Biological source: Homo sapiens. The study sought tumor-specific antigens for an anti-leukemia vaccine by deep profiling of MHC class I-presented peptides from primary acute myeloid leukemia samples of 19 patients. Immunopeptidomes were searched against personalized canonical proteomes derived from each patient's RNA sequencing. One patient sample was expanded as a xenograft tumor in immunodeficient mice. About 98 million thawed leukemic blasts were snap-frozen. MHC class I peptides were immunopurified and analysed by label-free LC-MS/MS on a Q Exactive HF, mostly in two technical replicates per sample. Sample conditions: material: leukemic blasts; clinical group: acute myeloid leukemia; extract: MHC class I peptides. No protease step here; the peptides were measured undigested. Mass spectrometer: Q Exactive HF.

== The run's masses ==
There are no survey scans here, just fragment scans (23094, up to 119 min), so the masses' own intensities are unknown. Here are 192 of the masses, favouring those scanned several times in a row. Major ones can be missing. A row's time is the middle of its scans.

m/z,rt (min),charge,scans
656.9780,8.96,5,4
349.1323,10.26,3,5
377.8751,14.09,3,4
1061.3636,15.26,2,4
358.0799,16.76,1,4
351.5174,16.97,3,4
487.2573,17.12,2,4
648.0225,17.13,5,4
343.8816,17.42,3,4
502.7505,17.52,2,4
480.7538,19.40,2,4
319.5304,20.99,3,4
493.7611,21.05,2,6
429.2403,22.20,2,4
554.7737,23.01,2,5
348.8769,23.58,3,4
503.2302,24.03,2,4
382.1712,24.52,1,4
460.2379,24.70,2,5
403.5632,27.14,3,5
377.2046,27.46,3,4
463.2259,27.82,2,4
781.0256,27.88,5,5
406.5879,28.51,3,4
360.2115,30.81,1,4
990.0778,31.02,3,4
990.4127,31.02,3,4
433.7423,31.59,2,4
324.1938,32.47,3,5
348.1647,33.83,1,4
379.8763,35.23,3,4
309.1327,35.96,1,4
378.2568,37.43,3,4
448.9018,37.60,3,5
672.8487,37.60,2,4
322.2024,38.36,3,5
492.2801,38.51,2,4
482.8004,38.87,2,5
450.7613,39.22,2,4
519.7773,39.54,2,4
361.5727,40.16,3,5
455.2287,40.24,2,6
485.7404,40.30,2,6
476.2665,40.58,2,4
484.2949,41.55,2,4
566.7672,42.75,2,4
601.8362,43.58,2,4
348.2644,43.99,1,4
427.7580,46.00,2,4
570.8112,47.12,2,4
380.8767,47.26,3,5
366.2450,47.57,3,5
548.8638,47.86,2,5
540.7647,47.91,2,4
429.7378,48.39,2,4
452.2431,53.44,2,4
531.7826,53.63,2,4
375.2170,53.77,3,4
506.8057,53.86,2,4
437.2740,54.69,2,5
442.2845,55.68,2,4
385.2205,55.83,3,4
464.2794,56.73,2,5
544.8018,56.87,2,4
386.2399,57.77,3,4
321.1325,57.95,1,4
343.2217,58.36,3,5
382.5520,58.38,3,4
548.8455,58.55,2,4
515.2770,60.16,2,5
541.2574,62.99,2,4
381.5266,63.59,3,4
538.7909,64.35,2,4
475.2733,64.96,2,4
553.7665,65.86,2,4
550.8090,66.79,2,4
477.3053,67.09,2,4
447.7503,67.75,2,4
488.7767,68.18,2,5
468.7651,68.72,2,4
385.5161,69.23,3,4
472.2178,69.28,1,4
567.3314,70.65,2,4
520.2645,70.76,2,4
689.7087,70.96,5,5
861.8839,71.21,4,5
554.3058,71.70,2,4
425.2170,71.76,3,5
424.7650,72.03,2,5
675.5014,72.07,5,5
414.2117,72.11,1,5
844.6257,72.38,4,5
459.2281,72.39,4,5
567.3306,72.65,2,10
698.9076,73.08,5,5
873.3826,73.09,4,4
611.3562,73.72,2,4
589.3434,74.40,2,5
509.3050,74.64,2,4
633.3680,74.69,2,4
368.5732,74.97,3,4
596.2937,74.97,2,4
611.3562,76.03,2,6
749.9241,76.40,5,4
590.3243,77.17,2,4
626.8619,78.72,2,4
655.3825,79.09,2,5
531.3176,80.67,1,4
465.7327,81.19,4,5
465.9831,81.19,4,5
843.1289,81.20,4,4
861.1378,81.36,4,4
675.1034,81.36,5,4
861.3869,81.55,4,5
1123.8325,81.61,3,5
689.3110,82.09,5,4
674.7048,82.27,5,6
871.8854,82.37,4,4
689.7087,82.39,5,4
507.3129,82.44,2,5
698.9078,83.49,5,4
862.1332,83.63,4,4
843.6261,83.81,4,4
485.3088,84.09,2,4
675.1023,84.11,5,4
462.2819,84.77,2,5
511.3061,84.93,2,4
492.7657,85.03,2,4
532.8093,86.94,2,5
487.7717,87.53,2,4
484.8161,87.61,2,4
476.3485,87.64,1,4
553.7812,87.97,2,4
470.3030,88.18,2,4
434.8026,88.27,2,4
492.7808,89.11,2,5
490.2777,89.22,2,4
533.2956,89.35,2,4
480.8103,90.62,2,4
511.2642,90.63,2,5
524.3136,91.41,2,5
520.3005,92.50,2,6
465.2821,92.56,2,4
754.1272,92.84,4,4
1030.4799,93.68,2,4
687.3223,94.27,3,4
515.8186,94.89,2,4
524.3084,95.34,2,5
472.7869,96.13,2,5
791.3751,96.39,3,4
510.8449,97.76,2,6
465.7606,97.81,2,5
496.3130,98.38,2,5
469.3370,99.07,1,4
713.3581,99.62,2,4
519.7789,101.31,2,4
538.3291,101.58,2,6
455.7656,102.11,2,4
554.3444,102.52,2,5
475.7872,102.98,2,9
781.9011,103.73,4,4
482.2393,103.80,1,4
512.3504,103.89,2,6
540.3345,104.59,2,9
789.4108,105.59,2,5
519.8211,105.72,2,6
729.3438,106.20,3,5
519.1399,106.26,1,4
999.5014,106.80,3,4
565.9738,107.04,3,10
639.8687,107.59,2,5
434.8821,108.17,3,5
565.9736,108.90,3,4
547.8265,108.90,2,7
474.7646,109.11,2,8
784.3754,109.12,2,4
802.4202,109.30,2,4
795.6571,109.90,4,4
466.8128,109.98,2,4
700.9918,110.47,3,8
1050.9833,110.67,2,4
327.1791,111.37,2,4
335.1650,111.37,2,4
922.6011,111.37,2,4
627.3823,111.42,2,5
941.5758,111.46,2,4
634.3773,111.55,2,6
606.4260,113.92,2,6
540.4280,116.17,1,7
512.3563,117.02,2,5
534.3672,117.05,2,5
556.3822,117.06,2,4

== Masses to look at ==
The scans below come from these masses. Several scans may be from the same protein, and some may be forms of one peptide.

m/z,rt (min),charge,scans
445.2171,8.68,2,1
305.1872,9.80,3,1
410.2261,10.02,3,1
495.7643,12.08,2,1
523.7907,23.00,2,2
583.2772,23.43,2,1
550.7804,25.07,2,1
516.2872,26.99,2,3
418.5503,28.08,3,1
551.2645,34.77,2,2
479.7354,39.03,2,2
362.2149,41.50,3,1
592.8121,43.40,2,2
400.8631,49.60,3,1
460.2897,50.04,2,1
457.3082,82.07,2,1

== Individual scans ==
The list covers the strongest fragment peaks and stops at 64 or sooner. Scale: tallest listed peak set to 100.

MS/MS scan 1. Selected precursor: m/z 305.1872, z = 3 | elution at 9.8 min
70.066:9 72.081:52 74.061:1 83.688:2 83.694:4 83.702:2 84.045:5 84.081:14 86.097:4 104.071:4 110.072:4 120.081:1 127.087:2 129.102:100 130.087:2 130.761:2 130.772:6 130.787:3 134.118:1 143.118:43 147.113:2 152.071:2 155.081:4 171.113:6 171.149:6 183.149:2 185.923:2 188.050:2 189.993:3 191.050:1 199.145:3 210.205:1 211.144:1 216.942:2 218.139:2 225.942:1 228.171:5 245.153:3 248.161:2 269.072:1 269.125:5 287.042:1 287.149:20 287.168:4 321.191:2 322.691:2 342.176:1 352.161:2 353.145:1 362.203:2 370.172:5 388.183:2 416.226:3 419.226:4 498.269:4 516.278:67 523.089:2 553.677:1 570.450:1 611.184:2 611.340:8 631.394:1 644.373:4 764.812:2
Candidate: AVVKPGNTK
Assignment confidence: 0.99
Runners-up: none found
From: F-box only protein 34 (FBXO34, Q9NWN3)
Interpreted peaks:
70.066 9 imm(P)
72.081 52 imm(V)
74.061 1 y1^2
83.688 2 n/a
83.694 4 n/a
83.702 2 n/a
84.045 5 n/a
84.081 14 imm(K-NH3)
86.097 4 n/a
104.071 4 n/a
110.072 4 n/a
120.081 1 n/a
127.087 2 PG-CO internal
129.102 100 y1-H2O
130.087 2 y1-NH3
130.761 2 n/a
130.772 6 n/a
130.787 3 n/a
134.118 1 n/a
143.118 43 a2
147.113 2 y1
152.071 2 n/a
155.081 4 PG internal
171.113 6 b2
171.149 6 VV-CO internal
183.149 2 n/a
185.923 2 n/a
188.050 2 n/a
189.993 3 n/a
191.050 1 n/a
199.145 3 VV internal
210.205 1 n/a
211.144 1 n/a
216.942 2 n/a
218.139 2 n/a
225.942 1 n/a
228.171 5 VK internal
245.153 3 n/a
248.161 2 y2
269.072 1 n/a
269.125 5 PGN internal
287.042 1 n/a
287.149 20 n/a
287.168 4 n/a
321.191 2 n/a
322.691 2 y6^2
342.176 1 n/a
352.161 2 n/a
353.145 1 n/a
362.203 2 y3
370.172 5 PGNT internal
388.183 2 n/a
416.226 3 n/a
419.226 4 y4
498.269 4 y5-H2O
516.278 67 y5
523.089 2 n/a
553.677 1 n/a
570.450 1 n/a
611.184 2 n/a
611.340 8 n/a
631.394 1 n/a
644.373 4 y6
764.812 2 n/a

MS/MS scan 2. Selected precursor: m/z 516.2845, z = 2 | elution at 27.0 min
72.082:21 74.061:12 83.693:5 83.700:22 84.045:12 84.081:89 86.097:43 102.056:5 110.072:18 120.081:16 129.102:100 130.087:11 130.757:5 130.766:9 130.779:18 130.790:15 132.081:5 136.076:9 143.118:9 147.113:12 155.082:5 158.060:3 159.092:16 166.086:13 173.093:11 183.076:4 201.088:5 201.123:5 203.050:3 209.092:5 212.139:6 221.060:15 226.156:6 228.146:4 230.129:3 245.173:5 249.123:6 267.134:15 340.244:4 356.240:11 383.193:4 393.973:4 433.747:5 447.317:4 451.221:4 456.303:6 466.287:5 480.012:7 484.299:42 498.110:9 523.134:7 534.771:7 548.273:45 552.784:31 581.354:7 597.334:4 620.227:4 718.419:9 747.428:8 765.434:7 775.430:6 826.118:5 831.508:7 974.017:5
Candidate: RAKQPPSTF
Assignment confidence: 0.99
Runners-up: none found
From: Lysine-specific demethylase 3B (KDM3B, Q7LBC6)
Interpreted peaks:
72.082 21 n/a
74.061 12 imm(T)
83.693 5 n/a
83.700 22 n/a
84.045 12 imm(Q-NH3)
84.081 89 imm(K-NH3)
86.097 43 n/a
102.056 5 n/a
110.072 18 n/a
120.081 16 imm(F)
129.102 100 n/a
130.087 11 n/a
130.757 5 n/a
130.766 9 n/a
130.779 18 n/a
130.790 15 n/a
132.081 5 n/a
136.076 9 n/a
143.118 9 n/a
147.113 12 n/a
155.082 5 n/a
158.060 3 n/a
159.092 16 n/a
166.086 13 y1
173.093 11 n/a
183.076 4 n/a
201.088 5 n/a
201.123 5 n/a
203.050 3 n/a
209.092 5 n/a
212.139 6 n/a
221.060 15 n/a
226.156 6 n/a
228.146 4 b2
230.129 3 n/a
245.173 5 n/a
249.123 6 y2-H2O
267.134 15 y2
340.244 4 n/a
356.240 11 b3
383.193 4 PPST internal
393.973 4 n/a
433.747 5 b8^2
447.317 4 n/a
451.221 4 y4
456.303 6 a4
466.287 5 b4-H2O
480.012 7 n/a
484.299 42 b4
498.110 9 n/a
523.134 7 n/a
534.771 7 n/a
548.273 45 y5
552.784 31 n/a
581.354 7 b5
597.334 4 n/a
620.227 4 n/a
718.419 9 n/a
747.428 8 b7-H2O
765.434 7 b7
775.430 6 n/a
826.118 5 n/a
831.508 7 n/a
974.017 5 n/a

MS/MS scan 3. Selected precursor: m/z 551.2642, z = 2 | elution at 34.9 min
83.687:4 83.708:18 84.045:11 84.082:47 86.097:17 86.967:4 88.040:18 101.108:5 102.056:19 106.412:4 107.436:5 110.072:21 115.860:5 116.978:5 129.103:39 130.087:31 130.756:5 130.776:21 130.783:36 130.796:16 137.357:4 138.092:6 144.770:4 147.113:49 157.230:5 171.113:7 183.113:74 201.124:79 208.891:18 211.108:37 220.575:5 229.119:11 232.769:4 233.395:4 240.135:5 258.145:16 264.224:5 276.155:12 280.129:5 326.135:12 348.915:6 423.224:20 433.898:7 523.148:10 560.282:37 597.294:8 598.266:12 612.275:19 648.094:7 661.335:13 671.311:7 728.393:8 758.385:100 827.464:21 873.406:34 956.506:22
Candidate: EVDPTHFEK
Assignment confidence: 0.99
Runners-up: none found
From: Tyrosine-protein kinase JAK1 (JAK1, P23458)
Interpreted peaks:
83.687 4 n/a
83.708 18 n/a
84.045 11 imm(E-H2O)
84.082 47 imm(K-NH3)
86.097 17 n/a
86.967 4 n/a
88.040 18 imm(D)
101.108 5 imm(K)
102.056 19 a1
106.412 4 n/a
107.436 5 n/a
110.072 21 imm(H)
115.860 5 n/a
116.978 5 n/a
129.103 39 y1-H2O
130.087 31 y1-NH3
130.756 5 n/a
130.776 21 n/a
130.783 36 n/a
130.796 16 n/a
137.357 4 n/a
138.092 6 n/a
144.770 4 n/a
147.113 49 y1
157.230 5 n/a
171.113 7 n/a
183.113 74 n/a
201.124 79 a2
208.891 18 n/a
211.108 37 b2-H2O
220.575 5 n/a
229.119 11 b2
232.769 4 n/a
233.395 4 n/a
240.135 5 n/a
258.145 16 y2-H2O
264.224 5 n/a
276.155 12 y2
280.129 5 n/a
326.135 12 b3-H2O
348.915 6 n/a
423.224 20 y3
433.898 7 n/a
523.148 10 n/a
560.282 37 y4
597.294 8 n/a
598.266 12 n/a
612.275 19 PTHFE internal
648.094 7 n/a
661.335 13 y5
671.311 7 n/a
728.393 8 n/a
758.385 100 y6
827.464 21 n/a
873.406 34 y7
956.506 22 n/a

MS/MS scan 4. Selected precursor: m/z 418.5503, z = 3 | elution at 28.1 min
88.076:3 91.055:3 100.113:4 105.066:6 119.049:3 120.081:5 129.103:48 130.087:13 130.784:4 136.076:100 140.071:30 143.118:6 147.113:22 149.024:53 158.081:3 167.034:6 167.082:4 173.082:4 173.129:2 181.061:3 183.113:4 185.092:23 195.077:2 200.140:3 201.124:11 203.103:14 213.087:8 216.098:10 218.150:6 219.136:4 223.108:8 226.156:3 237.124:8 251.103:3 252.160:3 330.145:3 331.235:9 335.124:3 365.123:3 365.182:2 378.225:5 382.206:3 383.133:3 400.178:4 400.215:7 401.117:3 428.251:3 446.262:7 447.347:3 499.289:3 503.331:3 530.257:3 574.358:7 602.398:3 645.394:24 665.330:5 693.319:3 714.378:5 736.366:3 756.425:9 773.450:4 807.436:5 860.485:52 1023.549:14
Candidate: ETYSQAKDLAK
Assignment confidence: 0.99
Runners-up: none found
From: RNA cytosine C(5)-methyltransferase NSUN2 (NSUN2, Q08J23)
Interpreted peaks:
88.076 3 n/a
91.055 3 n/a
100.113 4 n/a
105.066 6 n/a
119.049 3 n/a
120.081 5 n/a
129.103 48 y1-H2O
130.087 13 y1-NH3
130.784 4 n/a
136.076 100 imm(Y)
140.071 30 n/a
143.118 6 n/a
147.113 22 y1
149.024 53 n/a
158.081 3 n/a
167.034 6 n/a
167.082 4 n/a
173.082 4 n/a
173.129 2 n/a
181.061 3 n/a
183.113 4 n/a
185.092 23 n/a
195.077 2 n/a
200.140 3 y2-H2O
201.124 11 y2-NH3
203.103 14 a2
213.087 8 b2-H2O
216.098 10 SQ internal
218.150 6 y2
219.136 4 n/a
223.108 8 YS-CO internal
226.156 3 n/a
237.124 8 n/a
251.103 3 YS internal
252.160 3 n/a
330.145 3 n/a
331.235 9 y3
335.124 3 n/a
365.123 3 n/a
365.182 2 n/a
378.225 5 y7-H2O^2
382.206 3 n/a
383.133 3 n/a
400.178 4 n/a
400.215 7 n/a
401.117 3 n/a
428.251 3 y4-H2O
446.262 7 y4
447.347 3 n/a
499.289 3 n/a
503.331 3 n/a
530.257 3 n/a
574.358 7 y5
602.398 3 n/a
645.394 24 y6
665.330 5 n/a
693.319 3 n/a
714.378 5 n/a
736.366 3 n/a
756.425 9 y7-NH3
773.450 4 y7
807.436 5 n/a
860.485 52 y8
1023.549 14 y9

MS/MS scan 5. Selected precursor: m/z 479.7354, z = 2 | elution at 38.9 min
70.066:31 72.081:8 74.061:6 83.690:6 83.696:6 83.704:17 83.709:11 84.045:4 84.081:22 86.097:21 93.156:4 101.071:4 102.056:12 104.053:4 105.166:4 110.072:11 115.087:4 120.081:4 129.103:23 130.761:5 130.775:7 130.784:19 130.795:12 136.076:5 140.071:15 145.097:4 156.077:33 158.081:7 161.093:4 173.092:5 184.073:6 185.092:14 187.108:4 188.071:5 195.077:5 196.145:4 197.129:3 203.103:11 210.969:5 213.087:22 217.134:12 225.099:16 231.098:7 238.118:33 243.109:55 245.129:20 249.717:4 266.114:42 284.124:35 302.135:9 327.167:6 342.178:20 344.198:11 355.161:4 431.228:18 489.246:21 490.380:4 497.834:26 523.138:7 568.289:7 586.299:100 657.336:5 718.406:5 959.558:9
Candidate: ETAAPFVSH
Assignment confidence: 0.99
Runners-up: none found
From: Protein phosphatase Slingshot homolog 2 (SSH2, Q76I76)
Interpreted peaks:
70.066 31 imm(P)
72.081 8 imm(V)
74.061 6 imm(T)
83.690 6 n/a
83.696 6 n/a
83.704 17 n/a
83.709 11 n/a
84.045 4 imm(E-H2O)
84.081 22 n/a
86.097 21 n/a
93.156 4 n/a
101.071 4 n/a
102.056 12 a1
104.053 4 n/a
105.166 4 n/a
110.072 11 imm(H)
115.087 4 n/a
120.081 4 imm(F)
129.103 23 n/a
130.761 5 n/a
130.775 7 n/a
130.784 19 n/a
130.795 12 n/a
136.076 5 n/a
140.071 15 n/a
145.097 4 TA-CO internal
156.077 33 y1
158.081 7 n/a
161.093 4 n/a
173.092 5 TA internal
184.073 6 n/a
185.092 14 n/a
187.108 4 VS internal
188.071 5 n/a
195.077 5 n/a
196.145 4 n/a
197.129 3 n/a
203.103 11 a2
210.969 5 n/a
213.087 22 b2-H2O
217.134 12 n/a
225.099 16 y2-H2O
231.098 7 b2
238.118 33 n/a
243.109 55 y2
245.129 20 y4^2
249.717 4 n/a
266.114 42 n/a
284.124 35 b3-H2O
302.135 9 b3
327.167 6 n/a
342.178 20 y3
344.198 11 PFV internal
355.161 4 b4-H2O
431.228 18 PFVS internal
489.246 21 y4
490.380 4 n/a
497.834 26 n/a
523.138 7 n/a
568.289 7 y5-H2O
586.299 100 y5
657.336 5 y6
718.406 5 n/a
959.558 9 n/a

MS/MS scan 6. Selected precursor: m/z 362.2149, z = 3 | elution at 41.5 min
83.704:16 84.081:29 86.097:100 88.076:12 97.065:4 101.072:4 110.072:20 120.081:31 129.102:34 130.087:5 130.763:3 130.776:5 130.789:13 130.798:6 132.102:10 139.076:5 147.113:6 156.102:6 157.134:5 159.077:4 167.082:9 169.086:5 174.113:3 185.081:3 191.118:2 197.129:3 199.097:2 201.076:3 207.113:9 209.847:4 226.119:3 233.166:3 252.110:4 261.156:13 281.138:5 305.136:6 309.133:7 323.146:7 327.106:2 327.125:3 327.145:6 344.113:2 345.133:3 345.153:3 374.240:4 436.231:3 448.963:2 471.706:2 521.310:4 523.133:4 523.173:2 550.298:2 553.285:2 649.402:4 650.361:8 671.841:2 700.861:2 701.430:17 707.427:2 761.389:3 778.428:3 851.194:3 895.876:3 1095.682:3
Candidate: HNAIKFLNK
Assignment confidence: 0.99
Runners-up: none found
From: Translation initiation factor eIF2B subunit delta (EIF2B4, Q9UI10)
Interpreted peaks:
83.704 16 n/a
84.081 29 imm(K-NH3)
86.097 100 imm(L/I)
88.076 12 n/a
97.065 4 n/a
101.072 4 n/a
110.072 20 imm(H)
120.081 31 imm(F)
129.102 34 y1-H2O
130.087 5 y1-NH3
130.763 3 n/a
130.776 5 n/a
130.789 13 n/a
130.798 6 n/a
132.102 10 n/a
139.076 5 n/a
147.113 6 y1
156.102 6 n/a
157.134 5 n/a
159.077 4 n/a
167.082 9 n/a
169.086 5 n/a
174.113 3 n/a
185.081 3 n/a
191.118 2 n/a
197.129 3 n/a
199.097 2 n/a
201.076 3 n/a
207.113 9 n/a
209.847 4 n/a
226.119 3 n/a
233.166 3 n/a
252.110 4 b2
261.156 13 y2
281.138 5 n/a
305.136 6 b3-H2O
309.133 7 n/a
323.146 7 b3
327.106 2 n/a
327.125 3 n/a
327.145 6 n/a
344.113 2 n/a
345.133 3 n/a
345.153 3 n/a
374.240 4 y3
436.231 3 b4
448.963 2 n/a
471.706 2 n/a
521.310 4 y4
523.133 4 n/a
523.173 2 n/a
550.298 2 n/a
553.285 2 n/a
649.402 4 y5
650.361 8 n/a
671.841 2 n/a
700.861 2 n/a
701.430 17 n/a
707.427 2 n/a
761.389 3 n/a
778.428 3 n/a
851.194 3 n/a
895.876 3 n/a
1095.682 3 n/a

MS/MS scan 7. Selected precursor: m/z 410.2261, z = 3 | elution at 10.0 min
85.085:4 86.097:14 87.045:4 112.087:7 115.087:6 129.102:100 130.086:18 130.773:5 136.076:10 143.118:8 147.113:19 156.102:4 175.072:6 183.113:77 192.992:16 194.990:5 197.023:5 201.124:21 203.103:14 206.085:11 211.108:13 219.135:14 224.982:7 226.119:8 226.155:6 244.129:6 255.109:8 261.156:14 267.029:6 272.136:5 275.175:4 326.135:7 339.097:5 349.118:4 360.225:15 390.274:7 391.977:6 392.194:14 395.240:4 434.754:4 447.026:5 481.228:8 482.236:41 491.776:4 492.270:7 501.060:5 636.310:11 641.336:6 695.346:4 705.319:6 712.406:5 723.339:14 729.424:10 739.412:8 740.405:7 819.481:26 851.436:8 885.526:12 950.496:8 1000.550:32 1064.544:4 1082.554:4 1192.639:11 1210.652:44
Candidate: EVDRPGSKVNK
Assignment confidence: 0.99
Runners-up: none found
From: Large ribosomal subunit protein uL3 (RPL3, P39023)
Interpreted peaks:
85.085 4 n/a
86.097 14 n/a
87.045 4 n/a
112.087 7 imm(R-NH3)
115.087 6 n/a
129.102 100 y1-H2O
130.086 18 y1-NH3
130.773 5 n/a
136.076 10 n/a
143.118 8 n/a
147.113 19 y1
156.102 4 n/a
175.072 6 n/a
183.113 77 n/a
192.992 16 n/a
194.990 5 n/a
197.023 5 n/a
201.124 21 a2
203.103 14 n/a
206.085 11 n/a
211.108 13 b2-H2O
219.135 14 n/a
224.982 7 n/a
226.119 8 n/a
226.155 6 n/a
244.129 6 y2-NH3
255.109 8 n/a
261.156 14 y2
267.029 6 n/a
272.136 5 n/a
275.175 4 n/a
326.135 7 b3-H2O
339.097 5 n/a
349.118 4 n/a
360.225 15 y3
390.274 7 n/a
391.977 6 n/a
392.194 14 n/a
395.240 4 n/a
434.754 4 y8-NH3^2
447.026 5 n/a
481.228 8 n/a
482.236 41 b4-H2O
491.776 4 y9-H2O^2
492.270 7 y9-NH3^2
501.060 5 n/a
636.310 11 b6-H2O
641.336 6 n/a
695.346 4 n/a
705.319 6 n/a
712.406 5 y7-NH3
723.339 14 b7-H2O
729.424 10 y7
739.412 8 n/a
740.405 7 n/a
819.481 26 n/a
851.436 8 b8-H2O
885.526 12 y8
950.496 8 b9-H2O
1000.550 32 y9
1064.544 4 b10-H2O
1082.554 4 b10
1192.639 11 n/a
1210.652 44 n/a

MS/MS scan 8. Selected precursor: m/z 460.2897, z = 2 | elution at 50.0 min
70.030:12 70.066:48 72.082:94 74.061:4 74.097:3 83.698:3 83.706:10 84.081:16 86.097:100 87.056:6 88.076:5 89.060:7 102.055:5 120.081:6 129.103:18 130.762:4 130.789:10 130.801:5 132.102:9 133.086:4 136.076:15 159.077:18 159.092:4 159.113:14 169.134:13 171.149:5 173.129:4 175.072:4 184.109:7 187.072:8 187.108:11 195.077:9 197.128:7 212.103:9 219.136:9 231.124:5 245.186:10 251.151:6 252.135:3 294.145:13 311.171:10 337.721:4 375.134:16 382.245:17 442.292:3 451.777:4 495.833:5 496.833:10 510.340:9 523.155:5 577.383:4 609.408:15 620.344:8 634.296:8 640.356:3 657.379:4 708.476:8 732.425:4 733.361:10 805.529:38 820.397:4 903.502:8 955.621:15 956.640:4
Candidate: NPVVKHLL
Assignment confidence: 0.99
Runners-up: none found
From: Serine/threonine-protein phosphatase 6 regulatory subunit 1 (PPP6R1, Q9UPN7)
Interpreted peaks:
70.030 12 n/a
70.066 48 imm(P)
72.082 94 imm(V)
74.061 4 n/a
74.097 3 n/a
83.698 3 n/a
83.706 10 n/a
84.081 16 imm(K-NH3)
86.097 100 imm(L/I)
87.056 6 a1
88.076 5 n/a
89.060 7 n/a
102.055 5 n/a
120.081 6 n/a
129.103 18 n/a
130.762 4 n/a
130.789 10 n/a
130.801 5 n/a
132.102 9 y1
133.086 4 n/a
136.076 15 n/a
159.077 18 n/a
159.092 4 n/a
159.113 14 n/a
169.134 13 PV-CO internal
171.149 5 n/a
173.129 4 n/a
175.072 4 n/a
184.109 7 a2
187.072 8 n/a
187.108 11 n/a
195.077 9 b2-NH3
197.128 7 PV internal
212.103 9 b2
219.136 9 n/a
231.124 5 n/a
245.186 10 y2
251.151 6 HL internal
252.135 3 n/a
294.145 13 b3-NH3
311.171 10 b3
337.721 4 n/a
375.134 16 n/a
382.245 17 y3
442.292 3 n/a
451.777 4 parent-NH3^2
495.833 5 n/a
496.833 10 n/a
510.340 9 y4
523.155 5 n/a
577.383 4 n/a
609.408 15 y5
620.344 8 n/a
634.296 8 n/a
640.356 3 n/a
657.379 4 b6-H2O
708.476 8 y6
732.425 4 n/a
733.361 10 n/a
805.529 38 y7
820.397 4 n/a
903.502 8 n/a
955.621 15 n/a
956.640 4 n/a

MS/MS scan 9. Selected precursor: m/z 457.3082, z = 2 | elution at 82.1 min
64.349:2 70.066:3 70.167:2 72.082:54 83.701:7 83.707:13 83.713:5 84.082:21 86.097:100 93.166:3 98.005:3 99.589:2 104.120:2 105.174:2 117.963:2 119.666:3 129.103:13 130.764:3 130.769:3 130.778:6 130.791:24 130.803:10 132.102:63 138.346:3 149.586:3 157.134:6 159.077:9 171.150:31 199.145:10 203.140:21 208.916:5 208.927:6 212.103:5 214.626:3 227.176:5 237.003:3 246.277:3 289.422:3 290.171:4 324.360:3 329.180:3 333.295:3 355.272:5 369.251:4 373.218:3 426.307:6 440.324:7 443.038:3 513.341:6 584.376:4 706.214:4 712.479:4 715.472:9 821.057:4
Candidate: VVKLLASAL
Assignment confidence: 0.95
Runners-up: none found
From: Serine/threonine-protein phosphatase 6 regulatory subunit 1 (PPP6R1, Q9UPN7)
Interpreted peaks:
64.349 2 n/a
70.066 3 n/a
70.167 2 n/a
72.082 54 imm(V)
83.701 7 n/a
83.707 13 n/a
83.713 5 n/a
84.082 21 imm(K-NH3)
86.097 100 imm(L/I)
93.166 3 n/a
98.005 3 n/a
99.589 2 n/a
104.120 2 n/a
105.174 2 n/a
117.963 2 n/a
119.666 3 n/a
129.103 13 n/a
130.764 3 n/a
130.769 3 n/a
130.778 6 n/a
130.791 24 n/a
130.803 10 n/a
132.102 63 y1
138.346 3 n/a
149.586 3 n/a
157.134 6 n/a
159.077 9 AS internal
171.150 31 a2
199.145 10 b2
203.140 21 y2
208.916 5 n/a
208.927 6 n/a
212.103 5 n/a
214.626 3 n/a
227.176 5 LL internal
237.003 3 n/a
246.277 3 n/a
289.422 3 n/a
290.171 4 y3
324.360 3 n/a
329.180 3 n/a
333.295 3 n/a
355.272 5 KLL internal
369.251 4 n/a
373.218 3 n/a
426.307 6 KLLA internal
440.324 7 b4
443.038 3 n/a
513.341 6 n/a
584.376 4 n/a
706.214 4 n/a
712.479 4 n/a
715.472 9 y7
821.057 4 n/a

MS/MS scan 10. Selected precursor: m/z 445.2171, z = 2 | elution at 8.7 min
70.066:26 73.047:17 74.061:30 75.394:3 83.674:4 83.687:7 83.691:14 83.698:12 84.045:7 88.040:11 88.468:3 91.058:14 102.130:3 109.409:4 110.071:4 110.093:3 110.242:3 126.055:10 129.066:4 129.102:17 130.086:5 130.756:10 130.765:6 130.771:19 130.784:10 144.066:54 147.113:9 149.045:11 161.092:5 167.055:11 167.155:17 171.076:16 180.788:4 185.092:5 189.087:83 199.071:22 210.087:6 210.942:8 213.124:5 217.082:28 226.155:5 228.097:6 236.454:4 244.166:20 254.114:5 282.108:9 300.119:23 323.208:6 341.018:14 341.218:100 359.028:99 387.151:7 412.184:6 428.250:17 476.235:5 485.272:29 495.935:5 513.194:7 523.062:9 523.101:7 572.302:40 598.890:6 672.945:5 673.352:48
Candidate: DTTSGSPPK
Assignment confidence: 0.99
Runners-up: none found
From: Apoptosis inhibitor 5 (API5, Q9BZZ5)
Interpreted peaks:
70.066 26 imm(P)
73.047 17 n/a
74.061 30 imm(T)
75.394 3 n/a
83.674 4 n/a
83.687 7 n/a
83.691 14 n/a
83.698 12 n/a
84.045 7 n/a
88.040 11 a1
88.468 3 n/a
91.058 14 n/a
102.130 3 n/a
109.409 4 n/a
110.071 4 n/a
110.093 3 n/a
110.242 3 n/a
126.055 10 n/a
129.066 4 n/a
129.102 17 y1-H2O
130.086 5 y1-NH3
130.756 10 n/a
130.765 6 n/a
130.771 19 n/a
130.784 10 n/a
144.066 54 n/a
147.113 9 y1
149.045 11 n/a
161.092 5 n/a
167.055 11 n/a
167.155 17 n/a
171.076 16 n/a
180.788 4 n/a
185.092 5 SP internal
189.087 83 a2
199.071 22 b2-H2O
210.087 6 n/a
210.942 8 n/a
213.124 5 n/a
217.082 28 b2
226.155 5 y2-H2O
228.097 6 n/a
236.454 4 n/a
244.166 20 y2
254.114 5 n/a
282.108 9 n/a
300.119 23 b3-H2O
323.208 6 y3-H2O
341.018 14 n/a
341.218 100 y3
359.028 99 n/a
387.151 7 b4-H2O
412.184 6 n/a
428.250 17 y4
476.235 5 n/a
485.272 29 y5
495.935 5 n/a
513.194 7 n/a
523.062 9 n/a
523.101 7 n/a
572.302 40 y6
598.890 6 n/a
672.945 5 n/a
673.352 48 y7

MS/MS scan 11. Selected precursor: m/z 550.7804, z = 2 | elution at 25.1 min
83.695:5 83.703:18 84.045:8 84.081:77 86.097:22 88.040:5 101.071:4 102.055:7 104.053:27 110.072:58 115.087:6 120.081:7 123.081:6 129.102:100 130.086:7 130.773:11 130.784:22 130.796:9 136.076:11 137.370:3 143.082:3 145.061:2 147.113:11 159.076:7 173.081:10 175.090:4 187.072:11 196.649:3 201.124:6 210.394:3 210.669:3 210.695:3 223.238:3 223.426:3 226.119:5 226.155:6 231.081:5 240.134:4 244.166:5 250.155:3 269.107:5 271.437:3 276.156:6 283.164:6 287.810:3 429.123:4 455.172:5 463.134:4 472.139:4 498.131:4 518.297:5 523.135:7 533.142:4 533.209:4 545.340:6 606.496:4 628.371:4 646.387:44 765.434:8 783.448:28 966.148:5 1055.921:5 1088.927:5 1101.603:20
Candidate: DAMHTLREK
Assignment confidence: 0.99
Runners-up: none found
From: Probable JmjC domain-containing histone demethylation protein 2C (JMJD1C, Q15652)
Interpreted peaks:
83.695 5 n/a
83.703 18 n/a
84.045 8 imm(E-H2O)
84.081 77 imm(K-NH3)
86.097 22 imm(L/I)
88.040 5 a1
101.071 4 n/a
102.055 7 imm(E)
104.053 27 imm(M)
110.072 58 imm(H)
115.087 6 n/a
120.081 7 n/a
123.081 6 n/a
129.102 100 y1-H2O
130.086 7 y1-NH3
130.773 11 n/a
130.784 22 n/a
130.796 9 n/a
136.076 11 n/a
137.370 3 n/a
143.082 3 n/a
145.061 2 n/a
147.113 11 y1
159.076 7 a2
173.081 10 n/a
175.090 4 n/a
187.072 11 b2
196.649 3 n/a
201.124 6 n/a
210.394 3 n/a
210.669 3 n/a
210.695 3 n/a
223.238 3 n/a
223.426 3 n/a
226.119 5 n/a
226.155 6 n/a
231.081 5 n/a
240.134 4 n/a
244.166 5 n/a
250.155 3 n/a
269.107 5 n/a
271.437 3 n/a
276.156 6 y2
283.164 6 n/a
287.810 3 n/a
429.123 4 n/a
455.172 5 b4
463.134 4 n/a
472.139 4 n/a
498.131 4 n/a
518.297 5 n/a
523.135 7 n/a
533.142 4 n/a
533.209 4 n/a
545.340 6 y4
606.496 4 n/a
628.371 4 n/a
646.387 44 y5
765.434 8 y6-H2O
783.448 28 y6
966.148 5 n/a
1055.921 5 n/a
1088.927 5 n/a
1101.603 20 n/a

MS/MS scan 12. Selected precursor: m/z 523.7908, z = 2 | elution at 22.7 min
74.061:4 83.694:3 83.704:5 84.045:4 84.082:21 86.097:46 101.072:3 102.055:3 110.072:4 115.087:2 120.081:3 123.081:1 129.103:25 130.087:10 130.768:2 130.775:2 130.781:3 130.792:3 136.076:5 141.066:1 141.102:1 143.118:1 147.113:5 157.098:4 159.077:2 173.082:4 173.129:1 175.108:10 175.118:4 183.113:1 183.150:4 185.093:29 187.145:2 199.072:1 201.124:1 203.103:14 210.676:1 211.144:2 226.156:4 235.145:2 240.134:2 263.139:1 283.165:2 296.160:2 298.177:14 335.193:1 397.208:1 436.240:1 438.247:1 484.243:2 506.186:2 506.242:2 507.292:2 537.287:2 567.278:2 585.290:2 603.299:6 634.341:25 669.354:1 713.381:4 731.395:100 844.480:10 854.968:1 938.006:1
Candidate: TTLPPTTSTK
Assignment confidence: 0.99
Runners-up: none found
From: Keratinocyte-associated transmembrane protein 2 (KCT2, Q8NC54) (or a close relative)
Interpreted peaks:
74.061 4 a1
83.694 3 n/a
83.704 5 n/a
84.045 4 n/a
84.082 21 imm(K-NH3)
86.097 46 imm(L/I)
101.072 3 n/a
102.055 3 n/a
110.072 4 n/a
115.087 2 n/a
120.081 3 n/a
123.081 1 n/a
129.103 25 y1-H2O
130.087 10 y1-NH3
130.768 2 n/a
130.775 2 n/a
130.781 3 n/a
130.792 3 n/a
136.076 5 n/a
141.066 1 n/a
141.102 1 n/a
143.118 1 n/a
147.113 5 y1
157.098 4 n/a
159.077 2 n/a
173.082 4 n/a
173.129 1 n/a
175.108 10 a2
175.118 4 n/a
183.113 1 n/a
183.150 4 LP-CO internal
185.093 29 b2-H2O
187.145 2 n/a
199.072 1 n/a
201.124 1 n/a
203.103 14 b2
210.676 1 n/a
211.144 2 LP internal
226.156 4 n/a
235.145 2 n/a
240.134 2 n/a
263.139 1 n/a
283.165 2 n/a
296.160 2 PPT internal
298.177 14 b3-H2O
335.193 1 y3
397.208 1 PPTT internal
436.240 1 y4
438.247 1 n/a
484.243 2 PPTTS internal
506.186 2 n/a
506.242 2 n/a
507.292 2 n/a
537.287 2 y5
567.278 2 n/a
585.290 2 PPTTST internal
603.299 6 n/a
634.341 25 y6
669.354 1 n/a
713.381 4 y7-H2O
731.395 100 y7
844.480 10 y8
854.968 1 n/a
938.006 1 n/a

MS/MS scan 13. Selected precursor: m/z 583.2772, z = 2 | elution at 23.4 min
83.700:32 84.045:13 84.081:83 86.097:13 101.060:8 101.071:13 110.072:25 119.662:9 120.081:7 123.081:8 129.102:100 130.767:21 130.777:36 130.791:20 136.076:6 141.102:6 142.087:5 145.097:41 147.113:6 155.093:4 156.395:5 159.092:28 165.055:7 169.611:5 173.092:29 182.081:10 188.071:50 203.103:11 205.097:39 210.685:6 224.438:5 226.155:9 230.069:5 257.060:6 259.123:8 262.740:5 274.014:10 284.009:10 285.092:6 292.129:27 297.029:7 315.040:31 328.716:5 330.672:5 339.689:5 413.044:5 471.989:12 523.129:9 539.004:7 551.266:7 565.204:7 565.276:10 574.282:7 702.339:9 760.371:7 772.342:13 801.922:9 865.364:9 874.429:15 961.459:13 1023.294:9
Candidate: TAKKDSDQSW
Assignment confidence: 0.90
Runners-up: none found
From: Probable JmjC domain-containing histone demethylation protein 2C (JMJD1C, Q15652)
Interpreted peaks:
83.700 32 n/a
84.045 13 imm(Q-NH3)
84.081 83 imm(K-NH3)
86.097 13 n/a
101.060 8 n/a
101.071 13 imm(Q)
110.072 25 n/a
119.662 9 n/a
120.081 7 n/a
123.081 8 n/a
129.102 100 n/a
130.767 21 n/a
130.777 36 n/a
130.791 20 n/a
136.076 6 n/a
141.102 6 n/a
142.087 5 n/a
145.097 41 a2
147.113 6 n/a
155.093 4 n/a
156.395 5 n/a
159.092 28 imm(W)
165.055 7 n/a
169.611 5 n/a
173.092 29 b2
182.081 10 n/a
188.071 50 n/a
203.103 11 n/a
205.097 39 y1
210.685 6 n/a
224.438 5 n/a
226.155 9 n/a
230.069 5 n/a
257.060 6 n/a
259.123 8 n/a
262.740 5 n/a
274.014 10 n/a
284.009 10 n/a
285.092 6 n/a
292.129 27 y2
297.029 7 n/a
315.040 31 n/a
328.716 5 n/a
330.672 5 n/a
339.689 5 n/a
413.044 5 n/a
471.989 12 n/a
523.129 9 n/a
539.004 7 n/a
551.266 7 n/a
565.204 7 n/a
565.276 10 n/a
574.282 7 n/a
702.339 9 n/a
760.371 7 n/a
772.342 13 n/a
801.922 9 n/a
865.364 9 y7
874.429 15 b8
961.459 13 b9
1023.294 9 n/a

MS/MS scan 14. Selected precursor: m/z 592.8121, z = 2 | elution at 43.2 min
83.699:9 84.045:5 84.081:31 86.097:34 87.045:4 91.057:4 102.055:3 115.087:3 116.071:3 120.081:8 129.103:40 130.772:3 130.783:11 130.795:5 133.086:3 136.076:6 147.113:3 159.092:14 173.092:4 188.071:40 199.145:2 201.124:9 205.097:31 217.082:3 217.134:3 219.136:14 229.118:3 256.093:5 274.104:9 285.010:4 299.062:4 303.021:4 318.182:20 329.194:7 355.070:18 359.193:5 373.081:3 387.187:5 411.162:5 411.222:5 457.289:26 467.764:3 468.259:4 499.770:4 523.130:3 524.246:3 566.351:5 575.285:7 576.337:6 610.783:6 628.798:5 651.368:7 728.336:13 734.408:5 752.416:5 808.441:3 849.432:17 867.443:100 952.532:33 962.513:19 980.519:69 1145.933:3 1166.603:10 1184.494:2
Candidate: ATRKHGTDLW
Assignment confidence: 0.99
Runners-up: none found
From: ADP-ribosylation factor GTPase-activating protein 3 (ARFGAP3, Q9NP61)
Interpreted peaks:
83.699 9 n/a
84.045 5 n/a
84.081 31 imm(K-NH3)
86.097 34 imm(L/I)
87.045 4 n/a
91.057 4 n/a
102.055 3 n/a
115.087 3 n/a
116.071 3 n/a
120.081 8 n/a
129.103 40 n/a
130.772 3 n/a
130.783 11 n/a
130.795 5 n/a
133.086 3 n/a
136.076 6 n/a
147.113 3 n/a
159.092 14 imm(W)
173.092 4 b2
188.071 40 n/a
199.145 2 n/a
201.124 9 DL-CO internal
205.097 31 y1
217.082 3 TD internal
217.134 3 n/a
219.136 14 n/a
229.118 3 DL internal
256.093 5 GTD-H2O internal
274.104 9 GTD internal
285.010 4 n/a
299.062 4 n/a
303.021 4 n/a
318.182 20 y2
329.194 7 b3
355.070 18 n/a
359.193 5 n/a
373.081 3 n/a
387.187 5 GTDL internal
411.162 5 HGTD internal
411.222 5 n/a
457.289 26 b4
467.764 3 n/a
468.259 4 n/a
499.770 4 n/a
523.130 3 n/a
524.246 3 n/a
566.351 5 n/a
575.285 7 n/a
576.337 6 b5-H2O
610.783 6 n/a
628.798 5 n/a
651.368 7 b6
728.336 13 y6
734.408 5 b7-H2O
752.416 5 b7
808.441 3 n/a
849.432 17 b8-H2O
867.443 100 b8
952.532 33 a9
962.513 19 b9-H2O
980.519 69 b9
1145.933 3 n/a
1166.603 10 n/a
1184.494 2 n/a

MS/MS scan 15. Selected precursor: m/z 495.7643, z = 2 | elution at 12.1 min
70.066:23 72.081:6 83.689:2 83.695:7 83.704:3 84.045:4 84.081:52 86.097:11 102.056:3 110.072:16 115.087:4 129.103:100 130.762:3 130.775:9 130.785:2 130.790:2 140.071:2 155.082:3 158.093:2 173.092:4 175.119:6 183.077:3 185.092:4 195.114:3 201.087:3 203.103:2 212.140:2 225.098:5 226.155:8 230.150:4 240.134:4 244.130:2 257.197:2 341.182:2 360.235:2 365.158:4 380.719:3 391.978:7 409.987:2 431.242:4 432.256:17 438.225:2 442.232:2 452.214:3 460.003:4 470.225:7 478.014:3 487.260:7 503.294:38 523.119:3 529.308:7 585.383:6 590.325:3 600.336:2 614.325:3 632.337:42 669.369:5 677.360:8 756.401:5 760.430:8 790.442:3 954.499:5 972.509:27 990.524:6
Candidate: ETKEAGSLR
Assignment confidence: 0.99
Runners-up: none found
From: Lysine-specific demethylase 3B (KDM3B, Q7LBC6)
Interpreted peaks:
70.066 23 n/a
72.081 6 n/a
83.689 2 n/a
83.695 7 n/a
83.704 3 n/a
84.045 4 imm(E-H2O)
84.081 52 imm(K-NH3)
86.097 11 imm(L/I)
102.056 3 a1
110.072 16 n/a
115.087 4 n/a
129.103 100 n/a
130.762 3 n/a
130.775 9 n/a
130.785 2 n/a
130.790 2 n/a
140.071 2 n/a
155.082 3 n/a
158.093 2 y1-NH3
173.092 4 n/a
175.119 6 y1
183.077 3 n/a
185.092 4 n/a
195.114 3 n/a
201.087 3 n/a
203.103 2 a2
212.140 2 n/a
225.098 5 n/a
226.155 8 n/a
230.150 4 n/a
240.134 4 n/a
244.130 2 n/a
257.197 2 n/a
341.182 2 b3-H2O
360.235 2 n/a
365.158 4 n/a
380.719 3 y7^2
391.978 7 n/a
409.987 2 n/a
431.242 4 y8^2
432.256 17 y4
438.225 2 n/a
442.232 2 n/a
452.214 3 n/a
460.003 4 n/a
470.225 7 b4-H2O
478.014 3 n/a
487.260 7 n/a
503.294 38 y5
523.119 3 n/a
529.308 7 n/a
585.383 6 n/a
590.325 3 n/a
600.336 2 n/a
614.325 3 y6-H2O
632.337 42 y6
669.369 5 n/a
677.360 8 n/a
756.401 5 n/a
760.430 8 y7
790.442 3 n/a
954.499 5 n/a
972.509 27 n/a
990.524 6 parent

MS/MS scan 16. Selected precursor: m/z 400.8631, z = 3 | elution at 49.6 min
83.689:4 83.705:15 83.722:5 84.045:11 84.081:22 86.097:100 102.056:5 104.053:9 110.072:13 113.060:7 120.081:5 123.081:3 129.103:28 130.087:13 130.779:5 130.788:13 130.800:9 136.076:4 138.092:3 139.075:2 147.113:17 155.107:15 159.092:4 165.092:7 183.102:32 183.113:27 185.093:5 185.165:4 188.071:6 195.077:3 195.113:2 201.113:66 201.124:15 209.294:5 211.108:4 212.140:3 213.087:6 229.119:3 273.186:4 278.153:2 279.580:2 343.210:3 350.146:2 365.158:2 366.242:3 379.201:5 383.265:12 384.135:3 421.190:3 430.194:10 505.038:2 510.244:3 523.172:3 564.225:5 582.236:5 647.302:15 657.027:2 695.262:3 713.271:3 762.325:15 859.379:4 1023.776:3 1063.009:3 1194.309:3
Candidate: EVLPDHMTMK
Assignment confidence: 0.99
Runners-up: none found
From: Polycomb group RING finger protein 1 (PCGF1, Q9BSM1)
Interpreted peaks:
83.689 4 n/a
83.705 15 n/a
83.722 5 n/a
84.045 11 imm(E-H2O)
84.081 22 imm(K-NH3)
86.097 100 imm(L/I)
102.056 5 a1
104.053 9 imm(M)
110.072 13 imm(H)
113.060 7 n/a
120.081 5 n/a
123.081 3 n/a
129.103 28 y1-H2O
130.087 13 y1-NH3
130.779 5 n/a
130.788 13 n/a
130.800 9 n/a
136.076 4 n/a
138.092 3 n/a
139.075 2 n/a
147.113 17 y1
155.107 15 n/a
159.092 4 n/a
165.092 7 n/a
183.102 32 n/a
183.113 27 n/a
185.093 5 n/a
185.165 4 n/a
188.071 6 n/a
195.077 3 n/a
195.113 2 n/a
201.113 66 n/a
201.124 15 a2
209.294 5 n/a
211.108 4 b2-H2O
212.140 3 n/a
213.087 6 n/a
229.119 3 b2
273.186 4 n/a
278.153 2 y2
279.580 2 n/a
343.210 3 n/a
350.146 2 PDH internal
365.158 2 n/a
366.242 3 n/a
379.201 5 y3
383.265 12 n/a
384.135 3 DHM internal
421.190 3 y7-H2O^2
430.194 10 y7^2
505.038 2 n/a
510.244 3 y4
523.172 3 n/a
564.225 5 n/a
582.236 5 PDHMT internal
647.302 15 y5
657.027 2 n/a
695.262 3 n/a
713.271 3 PDHMTM internal
762.325 15 y6
859.379 4 y7
1023.776 3 n/a
1063.009 3 n/a
1194.309 3 n/a

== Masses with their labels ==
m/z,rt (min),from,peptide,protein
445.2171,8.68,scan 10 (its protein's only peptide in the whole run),DTTSGSPPK,API5 (rests on one peptide)
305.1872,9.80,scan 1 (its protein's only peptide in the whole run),AVVKPGNTK,FBXO34 (rests on one peptide)
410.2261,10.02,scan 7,EVDRPGSKVNK,RPL3
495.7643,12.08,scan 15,ETKEAGSLR,KDM3B
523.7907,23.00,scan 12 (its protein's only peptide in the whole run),TTLPPTTSTK,KCT2 (or a close relative) (rests on one peptide)
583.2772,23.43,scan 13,TAKKDSDQSW,JMJD1C
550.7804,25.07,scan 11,DAMHTLREK,JMJD1C
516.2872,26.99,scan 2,RAKQPPSTF,KDM3B
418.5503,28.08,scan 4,ETYSQAKDLAK,NSUN2
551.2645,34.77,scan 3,EVDPTHFEK,JAK1
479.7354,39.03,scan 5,ETAAPFVSH,SSH2
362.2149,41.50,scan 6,HNAIKFLNK,EIF2B4
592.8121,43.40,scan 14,ATRKHGTDLW,ARFGAP3
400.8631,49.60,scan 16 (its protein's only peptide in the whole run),EVLPDHMTMK,PCGF1 (rests on one peptide)
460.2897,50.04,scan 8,NPVVKHLL,PPP6R1
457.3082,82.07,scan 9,VVKLLASAL,PPP6R1

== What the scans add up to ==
- Scans 2 and 15: 2 peptides of Lysine-specific demethylase 3B (KDM3B, Q7LBC6). These scans cover residues 338-346 and 1236-1244 of its 1761 residues.
- Scans 8 and 9: 2 peptides of Serine/threonine-protein phosphatase 6 regulatory subunit 1 (PPP6R1, Q9UPN7). These scans cover residues 358-366 and 427-434 of its 881 residues.
- Scans 11 and 13: 2 peptides of Probable JmjC domain-containing histone demethylation protein 2C (JMJD1C, Q15652). These scans cover residues 556-565 and 1918-1926 of its 2540 residues.